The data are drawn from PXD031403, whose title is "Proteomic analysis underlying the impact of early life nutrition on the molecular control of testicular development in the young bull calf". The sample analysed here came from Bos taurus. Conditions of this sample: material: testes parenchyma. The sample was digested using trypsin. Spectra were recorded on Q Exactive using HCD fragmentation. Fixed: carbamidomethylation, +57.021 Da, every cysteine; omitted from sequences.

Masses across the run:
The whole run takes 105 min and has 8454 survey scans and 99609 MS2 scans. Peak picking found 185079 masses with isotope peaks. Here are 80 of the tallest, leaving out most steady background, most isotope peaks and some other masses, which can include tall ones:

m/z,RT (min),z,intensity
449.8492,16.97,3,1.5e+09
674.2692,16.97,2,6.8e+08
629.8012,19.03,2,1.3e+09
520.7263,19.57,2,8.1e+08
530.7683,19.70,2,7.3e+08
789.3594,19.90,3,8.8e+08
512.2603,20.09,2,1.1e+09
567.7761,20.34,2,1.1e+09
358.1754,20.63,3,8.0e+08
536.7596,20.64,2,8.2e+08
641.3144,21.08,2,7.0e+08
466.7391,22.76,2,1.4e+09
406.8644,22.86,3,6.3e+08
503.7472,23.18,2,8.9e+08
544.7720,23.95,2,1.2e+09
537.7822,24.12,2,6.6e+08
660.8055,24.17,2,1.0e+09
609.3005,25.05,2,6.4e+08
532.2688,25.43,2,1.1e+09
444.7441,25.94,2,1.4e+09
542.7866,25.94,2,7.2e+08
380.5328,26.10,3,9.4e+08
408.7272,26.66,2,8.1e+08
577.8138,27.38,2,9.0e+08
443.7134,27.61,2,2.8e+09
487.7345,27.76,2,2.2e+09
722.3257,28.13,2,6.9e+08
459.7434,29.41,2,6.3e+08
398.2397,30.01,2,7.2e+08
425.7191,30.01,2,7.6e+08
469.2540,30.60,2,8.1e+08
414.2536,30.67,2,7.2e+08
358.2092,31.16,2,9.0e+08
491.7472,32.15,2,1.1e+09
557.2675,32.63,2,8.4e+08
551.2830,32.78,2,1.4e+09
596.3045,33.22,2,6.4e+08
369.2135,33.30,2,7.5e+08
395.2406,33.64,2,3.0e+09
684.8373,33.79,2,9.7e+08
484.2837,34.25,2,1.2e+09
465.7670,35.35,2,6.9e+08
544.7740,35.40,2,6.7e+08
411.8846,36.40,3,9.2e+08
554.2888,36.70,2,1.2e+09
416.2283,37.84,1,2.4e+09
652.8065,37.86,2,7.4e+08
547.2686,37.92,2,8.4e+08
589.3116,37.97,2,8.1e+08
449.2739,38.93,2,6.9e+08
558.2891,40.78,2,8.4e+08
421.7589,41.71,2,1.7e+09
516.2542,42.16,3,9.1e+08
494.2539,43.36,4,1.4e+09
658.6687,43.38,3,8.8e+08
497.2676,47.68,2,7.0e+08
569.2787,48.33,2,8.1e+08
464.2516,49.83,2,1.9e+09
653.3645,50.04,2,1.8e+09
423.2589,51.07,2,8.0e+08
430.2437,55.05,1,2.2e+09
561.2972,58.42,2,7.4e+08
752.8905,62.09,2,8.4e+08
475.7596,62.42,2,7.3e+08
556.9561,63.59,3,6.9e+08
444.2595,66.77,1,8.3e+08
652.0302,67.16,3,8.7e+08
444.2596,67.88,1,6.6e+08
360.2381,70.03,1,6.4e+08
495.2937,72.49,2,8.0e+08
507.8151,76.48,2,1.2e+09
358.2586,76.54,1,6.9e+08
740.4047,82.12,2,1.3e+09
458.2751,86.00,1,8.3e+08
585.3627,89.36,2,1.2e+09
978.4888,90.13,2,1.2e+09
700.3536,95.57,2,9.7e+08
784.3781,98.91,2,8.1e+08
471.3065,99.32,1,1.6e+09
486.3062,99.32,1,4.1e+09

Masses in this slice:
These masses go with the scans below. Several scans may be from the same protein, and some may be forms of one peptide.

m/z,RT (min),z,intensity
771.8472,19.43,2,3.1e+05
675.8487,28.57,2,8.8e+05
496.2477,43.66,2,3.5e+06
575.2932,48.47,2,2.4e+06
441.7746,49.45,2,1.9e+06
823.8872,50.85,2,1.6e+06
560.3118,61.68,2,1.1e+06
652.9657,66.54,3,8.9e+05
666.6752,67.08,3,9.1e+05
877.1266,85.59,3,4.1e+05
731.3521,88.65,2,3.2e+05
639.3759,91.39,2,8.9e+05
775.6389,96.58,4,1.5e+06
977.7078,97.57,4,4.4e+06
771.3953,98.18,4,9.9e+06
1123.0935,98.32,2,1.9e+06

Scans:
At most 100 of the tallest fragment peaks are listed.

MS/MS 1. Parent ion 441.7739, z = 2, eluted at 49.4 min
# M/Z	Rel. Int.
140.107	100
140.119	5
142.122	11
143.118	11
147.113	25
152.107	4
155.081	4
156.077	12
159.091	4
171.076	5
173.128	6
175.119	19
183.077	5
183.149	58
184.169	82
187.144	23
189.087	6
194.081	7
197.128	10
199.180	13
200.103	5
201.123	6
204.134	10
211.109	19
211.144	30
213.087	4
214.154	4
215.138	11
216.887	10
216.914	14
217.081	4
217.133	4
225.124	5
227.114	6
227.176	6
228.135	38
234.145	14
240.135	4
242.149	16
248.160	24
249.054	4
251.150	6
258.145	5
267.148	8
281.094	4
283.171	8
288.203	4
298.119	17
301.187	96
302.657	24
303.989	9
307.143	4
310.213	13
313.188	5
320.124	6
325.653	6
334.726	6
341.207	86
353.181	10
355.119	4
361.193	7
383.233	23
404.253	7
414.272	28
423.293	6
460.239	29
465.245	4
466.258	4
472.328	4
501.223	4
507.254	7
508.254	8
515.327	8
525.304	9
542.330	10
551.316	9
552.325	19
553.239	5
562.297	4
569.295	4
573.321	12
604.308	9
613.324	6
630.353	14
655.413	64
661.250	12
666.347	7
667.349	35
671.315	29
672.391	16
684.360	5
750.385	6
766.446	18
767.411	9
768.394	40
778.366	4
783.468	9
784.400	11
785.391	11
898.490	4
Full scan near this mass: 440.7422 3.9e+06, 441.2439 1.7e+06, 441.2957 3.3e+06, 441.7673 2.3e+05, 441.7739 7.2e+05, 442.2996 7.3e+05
Best match: VQLQLPGK
Posterior probability: 99%
Labelled peaks: {"y1": 147.113, "y2": 204.134, "b2-NH3": 211.109, "b2": 228.135, "y3": 301.187, "y4": 414.272, "y5-NH3": 525.304, "y5": 542.330, "y6": 655.413, "y7-NH3": 766.446, "y7": 783.468}

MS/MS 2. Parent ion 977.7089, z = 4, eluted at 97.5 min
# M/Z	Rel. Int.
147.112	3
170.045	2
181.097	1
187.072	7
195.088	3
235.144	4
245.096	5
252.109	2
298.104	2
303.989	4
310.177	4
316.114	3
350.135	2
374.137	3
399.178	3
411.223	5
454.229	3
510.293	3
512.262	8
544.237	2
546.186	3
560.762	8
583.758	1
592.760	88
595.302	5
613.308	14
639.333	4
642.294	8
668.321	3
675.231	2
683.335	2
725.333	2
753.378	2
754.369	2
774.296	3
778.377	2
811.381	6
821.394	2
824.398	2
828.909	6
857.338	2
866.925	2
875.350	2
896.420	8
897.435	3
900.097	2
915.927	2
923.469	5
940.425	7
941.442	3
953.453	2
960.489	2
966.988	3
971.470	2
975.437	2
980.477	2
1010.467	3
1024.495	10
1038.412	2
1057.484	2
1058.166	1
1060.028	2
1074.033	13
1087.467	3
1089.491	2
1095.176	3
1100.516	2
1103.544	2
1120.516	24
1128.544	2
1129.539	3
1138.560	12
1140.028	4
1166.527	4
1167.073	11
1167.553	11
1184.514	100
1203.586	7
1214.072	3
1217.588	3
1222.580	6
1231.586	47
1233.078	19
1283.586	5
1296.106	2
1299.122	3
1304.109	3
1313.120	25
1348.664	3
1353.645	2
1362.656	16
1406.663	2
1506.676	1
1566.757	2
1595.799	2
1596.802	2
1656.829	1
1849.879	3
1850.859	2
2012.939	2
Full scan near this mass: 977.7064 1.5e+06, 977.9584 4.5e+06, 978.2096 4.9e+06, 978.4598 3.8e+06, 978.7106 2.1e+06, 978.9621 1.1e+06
Best match: GHGFITPADGGPDIFLHISDVEGEYVPM[+15.9949]EGDEVTYK
Posterior probability: 99%
Labelled peaks: {"y1": 147.112, "internal-AD": 187.072, "b2": 195.088, "internal-PM[+15.9949]": 245.096, "b3": 252.109, "internal-EGE-H2O": 298.104, "y2": 310.177, "internal-EGE": 316.114, "internal-GEY": 350.135, "internal-PM[+15.9949]E": 374.137, "b4": 399.178, "y3": 411.223, "y4": 510.293, "b5": 512.262, "y9 2+": 544.237, "internal-PM[+15.9949]EGD": 546.186, "y10-CH4SO 2+": 560.762, "y10-H2O 2+": 583.758, "y10 2+": 592.760, "b6-H2O": 595.302, "b6": 613.308, "y5": 639.333, "y11 2+": 642.294, "b14 2+": 668.321, "internal-PM[+15.9949]EGDE": 675.231, "b20 3+": 683.335, "y6": 754.369, "b23 3+": 778.377, "y7": 811.381, "b24 3+": 821.394, "b17 2+": 866.925, "b9": 896.420, "b18 2+": 923.469, "y8": 940.425, "b10": 953.453, "b19 2+": 966.988, "b11": 1010.467, "b20 2+": 1024.495, "b21 2+": 1074.033, "y9": 1087.467, "y10-CH4SO": 1120.516, "b22-H2O 2+": 1129.539, "b22 2+": 1138.560, "b33 3+": 1166.527, "b23 2+": 1167.073, "y10": 1184.514, "b24-H2O 2+": 1222.580, "b24 2+": 1231.586, "y11": 1283.586, "b25-H2O 2+": 1304.109, "b25 2+": 1313.120, "b26-H2O 2+": 1353.645, "b26 2+": 1362.656, "y27 2+": 1506.676, "b16": 1595.799, "b16 13C": 1596.802}

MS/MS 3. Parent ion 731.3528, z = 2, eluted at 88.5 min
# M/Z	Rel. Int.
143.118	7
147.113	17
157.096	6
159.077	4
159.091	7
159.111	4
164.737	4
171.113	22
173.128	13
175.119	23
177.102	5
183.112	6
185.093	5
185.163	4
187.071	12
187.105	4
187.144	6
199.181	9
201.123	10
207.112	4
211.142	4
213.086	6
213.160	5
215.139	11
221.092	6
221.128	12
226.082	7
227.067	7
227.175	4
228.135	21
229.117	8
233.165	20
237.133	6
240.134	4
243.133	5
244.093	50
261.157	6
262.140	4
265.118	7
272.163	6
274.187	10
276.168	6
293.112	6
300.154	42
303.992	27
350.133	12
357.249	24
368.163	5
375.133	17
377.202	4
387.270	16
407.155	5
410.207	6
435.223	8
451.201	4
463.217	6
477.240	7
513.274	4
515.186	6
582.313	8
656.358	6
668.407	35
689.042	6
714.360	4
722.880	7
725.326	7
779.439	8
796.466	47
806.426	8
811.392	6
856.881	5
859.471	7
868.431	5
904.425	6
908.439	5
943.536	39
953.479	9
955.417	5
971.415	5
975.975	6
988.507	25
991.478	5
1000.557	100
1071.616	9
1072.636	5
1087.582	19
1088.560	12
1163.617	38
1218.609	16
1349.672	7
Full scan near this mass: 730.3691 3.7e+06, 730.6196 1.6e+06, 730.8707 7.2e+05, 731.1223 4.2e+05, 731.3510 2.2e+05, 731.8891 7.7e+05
Best match: DQMVEELMEPLK
Posterior probability: 99%
Labelled peaks: {"y1": 147.113, "b2-H2O": 226.082, "b2-NH3": 227.067, "b2": 244.093, "y3": 357.249, "b3": 375.133, "y8": 988.507, "y10": 1218.609}

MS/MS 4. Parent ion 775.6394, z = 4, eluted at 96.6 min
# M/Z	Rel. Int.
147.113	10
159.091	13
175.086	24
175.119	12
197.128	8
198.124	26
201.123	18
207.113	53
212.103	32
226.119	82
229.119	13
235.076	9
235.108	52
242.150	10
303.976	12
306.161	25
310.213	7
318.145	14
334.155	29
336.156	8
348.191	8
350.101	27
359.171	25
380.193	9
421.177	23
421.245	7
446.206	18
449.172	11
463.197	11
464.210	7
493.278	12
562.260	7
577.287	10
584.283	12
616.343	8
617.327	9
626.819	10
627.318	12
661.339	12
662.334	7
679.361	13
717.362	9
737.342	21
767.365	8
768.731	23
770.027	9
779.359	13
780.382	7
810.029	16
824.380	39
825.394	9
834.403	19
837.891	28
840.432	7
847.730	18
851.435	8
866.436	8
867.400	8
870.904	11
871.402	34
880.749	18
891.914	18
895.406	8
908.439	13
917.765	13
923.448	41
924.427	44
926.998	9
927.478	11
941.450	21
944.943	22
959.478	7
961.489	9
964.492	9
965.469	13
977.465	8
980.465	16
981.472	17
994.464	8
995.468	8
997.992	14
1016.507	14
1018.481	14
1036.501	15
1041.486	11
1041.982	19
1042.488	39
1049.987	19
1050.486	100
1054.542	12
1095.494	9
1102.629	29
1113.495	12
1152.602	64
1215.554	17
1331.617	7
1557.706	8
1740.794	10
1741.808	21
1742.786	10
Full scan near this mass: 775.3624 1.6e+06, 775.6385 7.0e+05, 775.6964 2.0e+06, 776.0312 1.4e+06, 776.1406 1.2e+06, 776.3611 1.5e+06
Best match: SFISM[+15.9949]DVPVLIVN[+0.9840]GKDDVHGVEDELAQR
Posterior probability: 95%
Labelled peaks: {"y1": 175.119, "a2": 207.113, "b2": 235.108, "internal-PVL": 310.213, "b3": 348.191, "internal-SM[+15.9949]D": 350.101, "internal-SM[+15.9949]DV": 449.172, "y10 2+": 577.287, "y5": 616.343, "y11 2+": 626.819, "y11 2+ 13C": 627.318, "y21 3+": 768.731, "y15-H2O 2+": 825.394, "y15 2+": 834.403, "y16 2+": 891.914, "y17 2+": 941.450, "y8": 959.478, "b18-NH3 2+": 965.469, "y18 2+": 997.992, "y9": 1016.507, "y19 2+": 1054.542, "y21 2+": 1152.602}

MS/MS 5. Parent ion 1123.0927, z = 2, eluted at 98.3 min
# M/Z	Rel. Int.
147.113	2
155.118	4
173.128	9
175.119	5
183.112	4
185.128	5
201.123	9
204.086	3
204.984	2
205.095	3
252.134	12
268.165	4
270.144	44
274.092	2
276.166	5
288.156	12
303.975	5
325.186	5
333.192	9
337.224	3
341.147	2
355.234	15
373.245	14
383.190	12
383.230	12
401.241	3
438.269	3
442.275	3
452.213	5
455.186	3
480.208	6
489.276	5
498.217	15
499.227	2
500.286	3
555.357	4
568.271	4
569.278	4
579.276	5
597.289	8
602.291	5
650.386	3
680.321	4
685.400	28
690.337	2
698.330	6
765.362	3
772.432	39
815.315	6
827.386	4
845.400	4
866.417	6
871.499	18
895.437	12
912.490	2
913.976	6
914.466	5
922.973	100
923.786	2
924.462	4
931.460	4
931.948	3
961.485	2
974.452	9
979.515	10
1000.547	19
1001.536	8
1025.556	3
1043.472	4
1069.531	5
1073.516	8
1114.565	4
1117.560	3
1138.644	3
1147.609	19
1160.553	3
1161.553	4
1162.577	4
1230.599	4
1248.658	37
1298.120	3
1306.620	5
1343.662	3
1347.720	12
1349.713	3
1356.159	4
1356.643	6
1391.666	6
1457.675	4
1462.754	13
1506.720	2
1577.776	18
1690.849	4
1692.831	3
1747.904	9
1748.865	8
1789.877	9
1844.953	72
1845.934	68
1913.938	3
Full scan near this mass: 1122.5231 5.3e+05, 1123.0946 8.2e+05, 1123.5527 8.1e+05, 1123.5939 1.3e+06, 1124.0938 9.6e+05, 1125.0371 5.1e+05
Best match: LSSIPGLDDVTFEVSPVNVTR
Posterior probability: 99%
Labelled peaks: {"a2": 173.128, "y1": 175.119, "b2-H2O": 183.112, "b2": 201.123, "internal-IPG": 268.165, "b3-H2O": 270.144, "y2": 276.166, "b3": 288.156, "a4": 373.245, "internal-PGLD": 383.190, "b4-H2O": 383.230, "b4": 401.241, "y4": 489.276, "internal-PGLDD": 498.217, "internal-PGLDDV": 597.289, "b7-H2O": 650.386, "y6": 685.400, "y7": 772.432, "y8": 871.499, "y17-H2O 2+": 913.976, "y17-NH3 2+": 914.466, "y17 2+": 922.973, "y18 2+": 979.515, "y9": 1000.547, "precursor-NH3 2+": 1114.565, "y10": 1147.609, "y11": 1248.658, "y12": 1347.720, "y13": 1462.754, "y14": 1577.776, "y15": 1690.849, "y16": 1747.904, "y17": 1844.953}

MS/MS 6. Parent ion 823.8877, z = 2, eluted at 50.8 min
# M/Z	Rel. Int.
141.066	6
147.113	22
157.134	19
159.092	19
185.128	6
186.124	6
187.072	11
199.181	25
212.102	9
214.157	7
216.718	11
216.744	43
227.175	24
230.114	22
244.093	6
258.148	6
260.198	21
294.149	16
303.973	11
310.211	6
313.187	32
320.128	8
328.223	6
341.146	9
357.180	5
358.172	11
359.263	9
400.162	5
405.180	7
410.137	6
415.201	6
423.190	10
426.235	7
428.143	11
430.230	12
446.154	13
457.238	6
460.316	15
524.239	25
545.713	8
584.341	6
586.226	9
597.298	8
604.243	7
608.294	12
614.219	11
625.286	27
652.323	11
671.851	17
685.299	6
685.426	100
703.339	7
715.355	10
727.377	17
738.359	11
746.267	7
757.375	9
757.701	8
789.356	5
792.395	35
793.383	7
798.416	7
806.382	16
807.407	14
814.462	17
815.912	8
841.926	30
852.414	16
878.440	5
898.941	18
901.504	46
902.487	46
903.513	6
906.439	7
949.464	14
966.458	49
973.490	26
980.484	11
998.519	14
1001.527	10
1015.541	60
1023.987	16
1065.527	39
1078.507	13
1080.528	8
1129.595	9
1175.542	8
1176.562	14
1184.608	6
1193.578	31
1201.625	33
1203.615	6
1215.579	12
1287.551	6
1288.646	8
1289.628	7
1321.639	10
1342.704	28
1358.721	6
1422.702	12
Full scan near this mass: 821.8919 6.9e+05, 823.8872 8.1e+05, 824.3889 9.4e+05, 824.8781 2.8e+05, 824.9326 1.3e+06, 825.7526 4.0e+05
Best match: ADDGSWNSEPQTVIK
Posterior probability: 99%
Labelled peaks: {"y1": 147.113, "immonium W": 159.092, "b2": 187.072, "y2": 260.198, "y3": 359.263, "internal-PQTV": 426.235, "b5-H2O": 428.143, "b5": 446.154, "y4": 460.316, "b6-H2O": 614.219, "y6": 685.426, "b7": 746.267, "y7": 814.462, "y8": 901.504, "y9-NH3": 998.519, "y9": 1015.541, "y10-NH3": 1184.608, "y10": 1201.625, "y11": 1288.646}

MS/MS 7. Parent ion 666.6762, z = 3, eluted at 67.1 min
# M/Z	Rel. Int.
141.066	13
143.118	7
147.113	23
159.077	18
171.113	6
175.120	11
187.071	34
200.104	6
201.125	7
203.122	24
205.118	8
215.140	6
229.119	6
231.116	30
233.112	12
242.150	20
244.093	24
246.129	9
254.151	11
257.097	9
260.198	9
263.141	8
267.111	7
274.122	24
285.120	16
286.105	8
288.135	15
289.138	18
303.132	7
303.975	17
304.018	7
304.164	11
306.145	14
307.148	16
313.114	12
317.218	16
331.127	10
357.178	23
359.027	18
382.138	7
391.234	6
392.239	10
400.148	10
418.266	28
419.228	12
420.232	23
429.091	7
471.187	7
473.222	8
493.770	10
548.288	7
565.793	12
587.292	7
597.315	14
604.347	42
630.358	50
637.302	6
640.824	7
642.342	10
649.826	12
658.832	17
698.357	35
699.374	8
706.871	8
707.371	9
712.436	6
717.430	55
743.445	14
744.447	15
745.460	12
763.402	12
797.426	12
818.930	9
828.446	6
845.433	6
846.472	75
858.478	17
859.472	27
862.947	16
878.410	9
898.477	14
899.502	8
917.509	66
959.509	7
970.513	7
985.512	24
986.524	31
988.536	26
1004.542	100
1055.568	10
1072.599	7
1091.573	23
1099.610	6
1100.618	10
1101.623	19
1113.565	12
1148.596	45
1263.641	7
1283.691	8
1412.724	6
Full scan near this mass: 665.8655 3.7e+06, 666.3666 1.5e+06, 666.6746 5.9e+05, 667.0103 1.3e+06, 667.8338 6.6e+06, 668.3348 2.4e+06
Best match: LCAQLEGLQSTVTGHVER
Posterior probability: 99%
Labelled peaks: {"y1": 175.120, "a2": 246.129, "b2": 274.122, "y2": 304.164, "b4": 473.222, "y10-H2O 2+": 548.288, "y5": 597.315, "y12 2+": 642.342, "y6": 698.357, "y13 2+": 706.871, "y13 2+ 13C": 707.371, "y14 2+": 763.402, "y7": 797.426, "y15-NH3 2+": 818.930, "y16 2+": 862.947, "y8": 898.477, "y9": 985.512, "y10": 1113.565, "y12": 1283.691, "y13": 1412.724}
Likely co-fragmented peptide: MVIQDIPAVTSR [z=2] - b2 231.116, b5 587.292, y6 630.358, y7 743.445, y8 858.478, y9 986.524, y10 1099.610

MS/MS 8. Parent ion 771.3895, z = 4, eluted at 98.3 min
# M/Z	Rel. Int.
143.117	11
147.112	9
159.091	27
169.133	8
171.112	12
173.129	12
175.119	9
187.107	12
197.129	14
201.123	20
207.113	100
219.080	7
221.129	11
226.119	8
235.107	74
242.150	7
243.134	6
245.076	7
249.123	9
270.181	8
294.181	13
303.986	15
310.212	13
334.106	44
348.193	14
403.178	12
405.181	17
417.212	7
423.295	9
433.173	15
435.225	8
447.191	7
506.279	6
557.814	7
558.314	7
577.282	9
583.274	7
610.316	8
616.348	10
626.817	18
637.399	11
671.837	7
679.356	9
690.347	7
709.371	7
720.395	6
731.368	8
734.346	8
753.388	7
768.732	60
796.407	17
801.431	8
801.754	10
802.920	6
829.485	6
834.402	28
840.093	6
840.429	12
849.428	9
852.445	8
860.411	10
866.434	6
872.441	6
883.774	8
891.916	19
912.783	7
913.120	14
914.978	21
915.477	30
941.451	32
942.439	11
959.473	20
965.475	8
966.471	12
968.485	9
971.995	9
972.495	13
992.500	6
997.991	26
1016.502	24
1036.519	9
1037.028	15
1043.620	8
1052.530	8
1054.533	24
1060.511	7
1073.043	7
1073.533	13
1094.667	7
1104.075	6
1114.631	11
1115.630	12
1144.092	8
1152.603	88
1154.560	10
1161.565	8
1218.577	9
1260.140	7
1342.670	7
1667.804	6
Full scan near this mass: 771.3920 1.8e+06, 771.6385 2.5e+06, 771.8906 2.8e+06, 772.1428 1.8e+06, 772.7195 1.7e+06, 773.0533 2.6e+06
Relative to scan 4, the neutral mass is about 17.00 Da lighter. The peaks in common include scan 4's b3, y1, y5, y8, y9, y10 2+, y11 2+ and y15 2+.
Best match: SFISMDVPVLIVNGKDDVHGVEDELAQR
Posterior probability: 90%
Labelled peaks: {"y1": 175.119, "a2": 207.113, "b2": 235.107, "internal-PVL": 310.212, "internal-SMD": 334.106, "b3": 348.193, "b4-H2O": 417.212, "internal-PVLI": 423.295, "internal-SMDV": 433.173, "b4": 435.225, "internal-ISMD": 447.191, "y10 2+": 577.282, "y5": 616.348, "y11 2+": 626.817, "y6": 731.368, "y22 3+": 801.431, "y15 2+": 834.402, "y7": 860.411, "y8": 959.473, "y9": 1016.502, "y15": 1667.804}

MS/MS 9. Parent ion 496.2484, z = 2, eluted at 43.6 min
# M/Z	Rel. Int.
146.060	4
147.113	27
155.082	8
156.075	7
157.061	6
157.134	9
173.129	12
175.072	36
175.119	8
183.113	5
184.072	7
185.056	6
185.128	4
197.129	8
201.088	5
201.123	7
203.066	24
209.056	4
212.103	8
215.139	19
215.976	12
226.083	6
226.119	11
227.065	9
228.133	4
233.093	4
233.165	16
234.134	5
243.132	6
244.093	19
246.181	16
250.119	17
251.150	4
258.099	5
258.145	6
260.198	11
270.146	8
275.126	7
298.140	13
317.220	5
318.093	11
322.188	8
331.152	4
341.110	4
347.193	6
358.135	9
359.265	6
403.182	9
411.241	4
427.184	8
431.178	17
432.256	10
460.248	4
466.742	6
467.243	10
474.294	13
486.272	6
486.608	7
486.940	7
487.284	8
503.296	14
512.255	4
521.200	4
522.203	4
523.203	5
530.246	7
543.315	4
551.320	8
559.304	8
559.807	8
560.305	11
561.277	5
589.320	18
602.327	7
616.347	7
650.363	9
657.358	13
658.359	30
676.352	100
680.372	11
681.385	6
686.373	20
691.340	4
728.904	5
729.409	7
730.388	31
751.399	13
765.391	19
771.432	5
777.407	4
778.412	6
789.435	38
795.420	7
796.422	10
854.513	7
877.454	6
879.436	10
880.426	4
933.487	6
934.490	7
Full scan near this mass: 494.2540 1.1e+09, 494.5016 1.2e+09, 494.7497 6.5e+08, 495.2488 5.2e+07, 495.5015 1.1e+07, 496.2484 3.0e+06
Best match: DSLSDDIVK
Posterior probability: 90%
Labelled peaks: {"y1": 147.113, "a2": 175.072, "b2-H2O": 185.056, "b2": 203.066, "y2": 246.181, "b3-H2O": 298.140, "internal-SDD": 318.093, "y3": 359.265, "b4": 403.182, "internal-LSDD": 431.178, "y4": 474.294, "y5": 589.320, "y6": 676.352, "y7-H2O": 771.432, "y7": 789.435}

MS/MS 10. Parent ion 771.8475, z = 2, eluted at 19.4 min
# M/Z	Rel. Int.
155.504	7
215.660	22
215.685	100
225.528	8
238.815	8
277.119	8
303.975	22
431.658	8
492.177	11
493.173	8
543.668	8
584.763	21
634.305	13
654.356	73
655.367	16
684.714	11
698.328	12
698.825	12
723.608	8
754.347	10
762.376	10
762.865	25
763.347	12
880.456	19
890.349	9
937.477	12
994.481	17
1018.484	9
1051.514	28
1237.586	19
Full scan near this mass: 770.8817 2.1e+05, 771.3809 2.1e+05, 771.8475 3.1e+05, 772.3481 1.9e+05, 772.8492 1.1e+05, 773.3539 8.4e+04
Best match: SAM[+15.9949]GEGGGPEPGPANAK
Posterior probability: 90%
Labelled peaks: {"b5": 492.177, "y7": 654.356, "precursor-NH3 2+": 763.347, "y9": 880.456, "y10": 937.477, "y11": 994.481, "y12": 1051.514, "y14": 1237.586}

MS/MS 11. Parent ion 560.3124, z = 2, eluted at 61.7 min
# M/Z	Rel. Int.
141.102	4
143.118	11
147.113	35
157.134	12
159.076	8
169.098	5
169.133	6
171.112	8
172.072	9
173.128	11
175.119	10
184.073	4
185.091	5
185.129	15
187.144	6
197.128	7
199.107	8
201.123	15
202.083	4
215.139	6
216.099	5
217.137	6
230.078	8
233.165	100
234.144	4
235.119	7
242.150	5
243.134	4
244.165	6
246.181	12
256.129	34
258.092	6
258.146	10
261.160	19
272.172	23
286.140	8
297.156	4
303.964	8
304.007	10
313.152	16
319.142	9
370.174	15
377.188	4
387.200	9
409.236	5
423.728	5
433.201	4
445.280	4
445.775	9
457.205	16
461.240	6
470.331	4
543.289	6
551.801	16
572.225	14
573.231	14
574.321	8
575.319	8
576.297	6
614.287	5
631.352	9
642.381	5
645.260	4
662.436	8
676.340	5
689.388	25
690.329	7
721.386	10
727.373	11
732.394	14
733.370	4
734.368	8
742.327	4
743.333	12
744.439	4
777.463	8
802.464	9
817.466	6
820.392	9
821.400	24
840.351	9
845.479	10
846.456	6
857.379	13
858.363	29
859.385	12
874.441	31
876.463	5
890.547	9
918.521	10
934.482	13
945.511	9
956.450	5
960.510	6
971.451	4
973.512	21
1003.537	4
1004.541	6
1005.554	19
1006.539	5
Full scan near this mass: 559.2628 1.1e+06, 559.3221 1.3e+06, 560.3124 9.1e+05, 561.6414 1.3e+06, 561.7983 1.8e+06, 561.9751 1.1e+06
Best match: NDLDRLFVK
Posterior probability: 99%
Labelled peaks: {"y1": 147.113, "a2": 202.083, "b2": 230.078, "y2": 246.181, "y7 2+": 445.775, "precursor-NH3 2+": 551.801, "b5": 614.287, "y5": 662.436, "b6": 727.373, "y6": 777.463, "b7": 874.441, "y7": 890.547, "a8": 945.511, "b8": 973.512}

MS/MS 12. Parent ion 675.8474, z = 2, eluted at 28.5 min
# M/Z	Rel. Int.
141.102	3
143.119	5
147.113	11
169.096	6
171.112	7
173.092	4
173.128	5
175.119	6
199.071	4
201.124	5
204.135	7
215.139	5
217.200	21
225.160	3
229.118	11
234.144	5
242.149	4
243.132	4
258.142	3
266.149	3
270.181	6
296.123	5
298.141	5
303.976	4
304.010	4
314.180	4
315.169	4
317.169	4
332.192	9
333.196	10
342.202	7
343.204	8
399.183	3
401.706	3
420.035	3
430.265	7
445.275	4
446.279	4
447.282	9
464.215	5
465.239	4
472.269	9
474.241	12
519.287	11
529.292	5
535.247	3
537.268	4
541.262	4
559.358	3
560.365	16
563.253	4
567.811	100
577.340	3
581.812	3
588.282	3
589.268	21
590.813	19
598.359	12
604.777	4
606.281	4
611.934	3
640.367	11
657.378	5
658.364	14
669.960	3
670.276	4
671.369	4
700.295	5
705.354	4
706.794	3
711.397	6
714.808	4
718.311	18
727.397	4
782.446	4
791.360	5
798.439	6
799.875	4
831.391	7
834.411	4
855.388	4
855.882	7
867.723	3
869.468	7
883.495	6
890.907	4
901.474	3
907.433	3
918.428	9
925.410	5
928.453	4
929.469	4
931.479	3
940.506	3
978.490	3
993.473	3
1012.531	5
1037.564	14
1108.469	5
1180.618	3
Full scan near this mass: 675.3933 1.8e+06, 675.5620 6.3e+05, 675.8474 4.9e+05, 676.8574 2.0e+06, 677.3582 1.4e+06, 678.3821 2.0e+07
Best match: ESPPAAAEPAPVSK
Posterior probability: 99%
Labelled peaks: {"y1": 147.113, "b2-H2O": 199.071, "y2": 234.144, "internal-PPA": 266.149, "b3-H2O": 296.123, "internal-AEP": 298.141, "y4": 430.265, "b5-H2O": 464.215, "y11 2+": 519.287, "b6-H2O": 535.247, "internal-PPAAAE": 537.268, "y12 2+": 567.811, "y6": 598.359, "b7-H2O": 606.281, "y7": 727.397, "y8": 798.439, "y9": 869.468, "y10": 940.506, "y11": 1037.564}

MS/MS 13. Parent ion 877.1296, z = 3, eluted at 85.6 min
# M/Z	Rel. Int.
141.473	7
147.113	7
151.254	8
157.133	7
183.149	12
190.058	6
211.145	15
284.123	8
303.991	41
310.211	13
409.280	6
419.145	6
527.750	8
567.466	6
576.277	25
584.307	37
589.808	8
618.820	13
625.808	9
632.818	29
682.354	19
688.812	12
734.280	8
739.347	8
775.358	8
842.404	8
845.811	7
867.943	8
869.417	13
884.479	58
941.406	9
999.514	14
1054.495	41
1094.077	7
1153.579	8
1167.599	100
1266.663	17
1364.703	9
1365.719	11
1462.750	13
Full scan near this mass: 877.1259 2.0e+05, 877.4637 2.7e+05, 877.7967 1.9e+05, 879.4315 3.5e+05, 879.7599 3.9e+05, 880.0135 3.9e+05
Best match: LPGDHSYVGQPLVVPADPQLEIER
Posterior probability: 90%
Labelled peaks: {"a2": 183.149, "b2": 211.145, "internal-PAD": 284.123, "internal-PLV": 310.211, "internal-PLVV": 409.280, "b10 2+": 527.750, "b11 2+": 576.277, "y10 2+": 584.307, "b12 2+": 632.818, "b13 2+": 682.354, "b8": 869.417, "y7": 884.479, "y8": 999.514, "b10": 1054.495, "y10": 1167.599, "y11": 1266.663, "y12": 1365.719, "b14": 1462.750}

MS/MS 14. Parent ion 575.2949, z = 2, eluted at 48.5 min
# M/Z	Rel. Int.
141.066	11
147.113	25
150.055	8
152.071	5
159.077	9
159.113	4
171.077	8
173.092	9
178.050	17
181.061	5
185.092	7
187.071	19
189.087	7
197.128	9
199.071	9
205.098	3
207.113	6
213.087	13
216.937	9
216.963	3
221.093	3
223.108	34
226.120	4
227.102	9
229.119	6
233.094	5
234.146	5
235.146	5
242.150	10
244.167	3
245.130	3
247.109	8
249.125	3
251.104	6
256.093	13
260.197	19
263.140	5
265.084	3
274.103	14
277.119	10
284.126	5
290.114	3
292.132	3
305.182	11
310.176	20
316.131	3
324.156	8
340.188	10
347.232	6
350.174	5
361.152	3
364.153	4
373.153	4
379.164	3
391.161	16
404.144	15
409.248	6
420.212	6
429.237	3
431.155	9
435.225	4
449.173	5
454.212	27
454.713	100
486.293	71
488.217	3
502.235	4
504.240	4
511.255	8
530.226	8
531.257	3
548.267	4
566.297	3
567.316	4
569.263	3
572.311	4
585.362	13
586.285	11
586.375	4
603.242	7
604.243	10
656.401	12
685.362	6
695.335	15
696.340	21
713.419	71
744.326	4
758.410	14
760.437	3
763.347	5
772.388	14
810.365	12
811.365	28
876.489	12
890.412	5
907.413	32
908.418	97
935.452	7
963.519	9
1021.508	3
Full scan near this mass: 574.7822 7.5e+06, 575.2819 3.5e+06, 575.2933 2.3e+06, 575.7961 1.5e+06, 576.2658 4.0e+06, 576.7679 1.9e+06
Best match: ADSYGAVPELK
Posterior probability: 99%
Labelled peaks: {"y1": 147.113, "a2": 159.077, "b2": 187.071, "b3-H2O": 256.093, "y2": 260.197, "b3": 274.103, "internal-YGA": 292.132, "internal-PEL": 340.188, "internal-SYGA": 379.164, "y4": 486.293, "y10-NH3 2+": 531.257, "y5": 585.362, "y6": 656.401, "y7": 713.419, "y8": 876.489, "y9": 963.519}

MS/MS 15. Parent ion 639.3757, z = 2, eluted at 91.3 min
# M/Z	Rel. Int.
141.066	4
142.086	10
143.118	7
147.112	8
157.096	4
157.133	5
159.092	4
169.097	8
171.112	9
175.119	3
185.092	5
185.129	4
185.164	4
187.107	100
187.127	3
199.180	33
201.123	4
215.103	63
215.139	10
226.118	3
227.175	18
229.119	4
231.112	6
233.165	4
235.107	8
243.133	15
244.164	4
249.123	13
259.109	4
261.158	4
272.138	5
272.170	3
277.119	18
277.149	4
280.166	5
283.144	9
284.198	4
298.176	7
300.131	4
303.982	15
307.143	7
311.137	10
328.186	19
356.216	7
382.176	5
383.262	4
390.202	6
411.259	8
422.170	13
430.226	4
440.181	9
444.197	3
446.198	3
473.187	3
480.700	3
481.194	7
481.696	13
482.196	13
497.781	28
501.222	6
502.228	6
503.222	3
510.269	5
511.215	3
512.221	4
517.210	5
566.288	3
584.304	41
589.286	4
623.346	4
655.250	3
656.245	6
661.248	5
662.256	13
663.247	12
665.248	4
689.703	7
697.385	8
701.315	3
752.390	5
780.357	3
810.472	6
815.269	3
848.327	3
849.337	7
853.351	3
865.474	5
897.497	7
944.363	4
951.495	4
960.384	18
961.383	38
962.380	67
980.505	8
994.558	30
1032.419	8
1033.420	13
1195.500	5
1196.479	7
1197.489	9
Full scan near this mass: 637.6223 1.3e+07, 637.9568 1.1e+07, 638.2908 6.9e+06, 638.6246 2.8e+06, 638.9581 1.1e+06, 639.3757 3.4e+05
Best match: GLLPSLLPGPADK
Posterior probability: 99%
Labelled peaks: {"a2": 143.118, "y1": 147.112, "b2": 171.112, "b3": 284.198, "y4": 430.226, "y10 2+": 497.781, "y6-H2O": 566.288, "y6": 584.304, "y7": 697.385, "y8": 810.472, "y9": 897.497, "y10": 994.558}

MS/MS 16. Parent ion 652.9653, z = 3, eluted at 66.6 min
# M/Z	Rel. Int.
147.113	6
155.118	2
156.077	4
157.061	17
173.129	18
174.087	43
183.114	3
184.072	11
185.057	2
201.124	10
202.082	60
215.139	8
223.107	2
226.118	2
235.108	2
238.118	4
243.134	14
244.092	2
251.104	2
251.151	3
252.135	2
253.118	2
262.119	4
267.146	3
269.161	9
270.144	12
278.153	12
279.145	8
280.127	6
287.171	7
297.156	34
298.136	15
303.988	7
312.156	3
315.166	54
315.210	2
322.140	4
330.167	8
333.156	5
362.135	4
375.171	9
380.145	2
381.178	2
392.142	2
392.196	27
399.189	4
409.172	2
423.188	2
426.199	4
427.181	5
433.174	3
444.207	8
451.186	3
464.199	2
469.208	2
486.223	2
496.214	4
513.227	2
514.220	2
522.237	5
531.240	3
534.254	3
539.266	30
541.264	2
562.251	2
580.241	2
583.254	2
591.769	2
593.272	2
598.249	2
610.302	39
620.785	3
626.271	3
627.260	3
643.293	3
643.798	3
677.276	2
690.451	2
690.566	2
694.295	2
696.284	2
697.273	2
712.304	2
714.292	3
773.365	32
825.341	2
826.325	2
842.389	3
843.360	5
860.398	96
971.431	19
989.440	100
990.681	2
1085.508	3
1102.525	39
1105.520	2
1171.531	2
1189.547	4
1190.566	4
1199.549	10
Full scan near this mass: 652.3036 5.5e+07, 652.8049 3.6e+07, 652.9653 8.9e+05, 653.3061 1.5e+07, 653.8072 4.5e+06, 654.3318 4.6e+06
Best match: unassigned
Part of the spectrum fits: NSLESYAFNMK [z=2] - y1 147.113, b2 202.082, y2 278.153, b3 315.166, y3 392.196, b4 444.207, b5 531.240, y4 539.266, y5 610.302, y6 773.365, y7 860.398, y8 989.440, y9 1102.525

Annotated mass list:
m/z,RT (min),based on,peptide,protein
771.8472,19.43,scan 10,SAM[+15.9949]GEGGGPEPGPANAK,APBB1
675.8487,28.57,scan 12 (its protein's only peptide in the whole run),ESPPAAAEPAPVSK,PAK1IP1 (rests on one peptide)
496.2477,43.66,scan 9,DSLSDDIVK,HSDL2
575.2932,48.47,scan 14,ADSYGAVPELK,HSDL2
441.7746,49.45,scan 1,VQLQLPGK,ARHGEF10
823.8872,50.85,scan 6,ADDGSWNSEPQTVIK,ARHGEF10
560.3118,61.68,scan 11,NDLDRLFVK,CKAP4
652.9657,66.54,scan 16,unknown,-
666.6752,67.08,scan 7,LCAQLEGLQSTVTGHVER,EDC4
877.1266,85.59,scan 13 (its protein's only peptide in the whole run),LPGDHSYVGQPLVVPADPQLEIER,FAM171A1 (rests on one peptide)
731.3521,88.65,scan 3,DQMVEELMEPLK,PIGK
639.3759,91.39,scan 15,GLLPSLLPGPADK,EDC4
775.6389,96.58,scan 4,SFISM[+15.9949]DVPVLIVN[+0.9840]GKDDVHGVEDELAQR,ADD3
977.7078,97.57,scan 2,GHGFITPADGGPDIFLHISDVEGEYVPM[+15.9949]EGDEVTYK,CARHSP1
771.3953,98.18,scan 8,SFISMDVPVLIVNGKDDVHGVEDELAQR,ADD3
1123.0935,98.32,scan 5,LSSIPGLDDVTFEVSPVNVTR,WASHC3

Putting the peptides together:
- Scans 1 and 6: 2 peptides of Rho guanine nucleotide exchange factor 10 (ARHGEF10, E1BH05). These scans cover residues 816-823 and 1048-1062 of its 1366 residues.
- Scans 7 and 15: 2 peptides of Enhancer of mRNA-decapping protein 4 (EDC4, E1BJH1). These scans cover residues 678-690 and 974-991 of its 1400 residues.
- Scans 9 and 14: 2 peptides of Hydroxysteroid dehydrogenase-like protein 2 (HSDL2, A4FUZ6). These scans cover residues 285-295 and 319-327 of its 418 residues.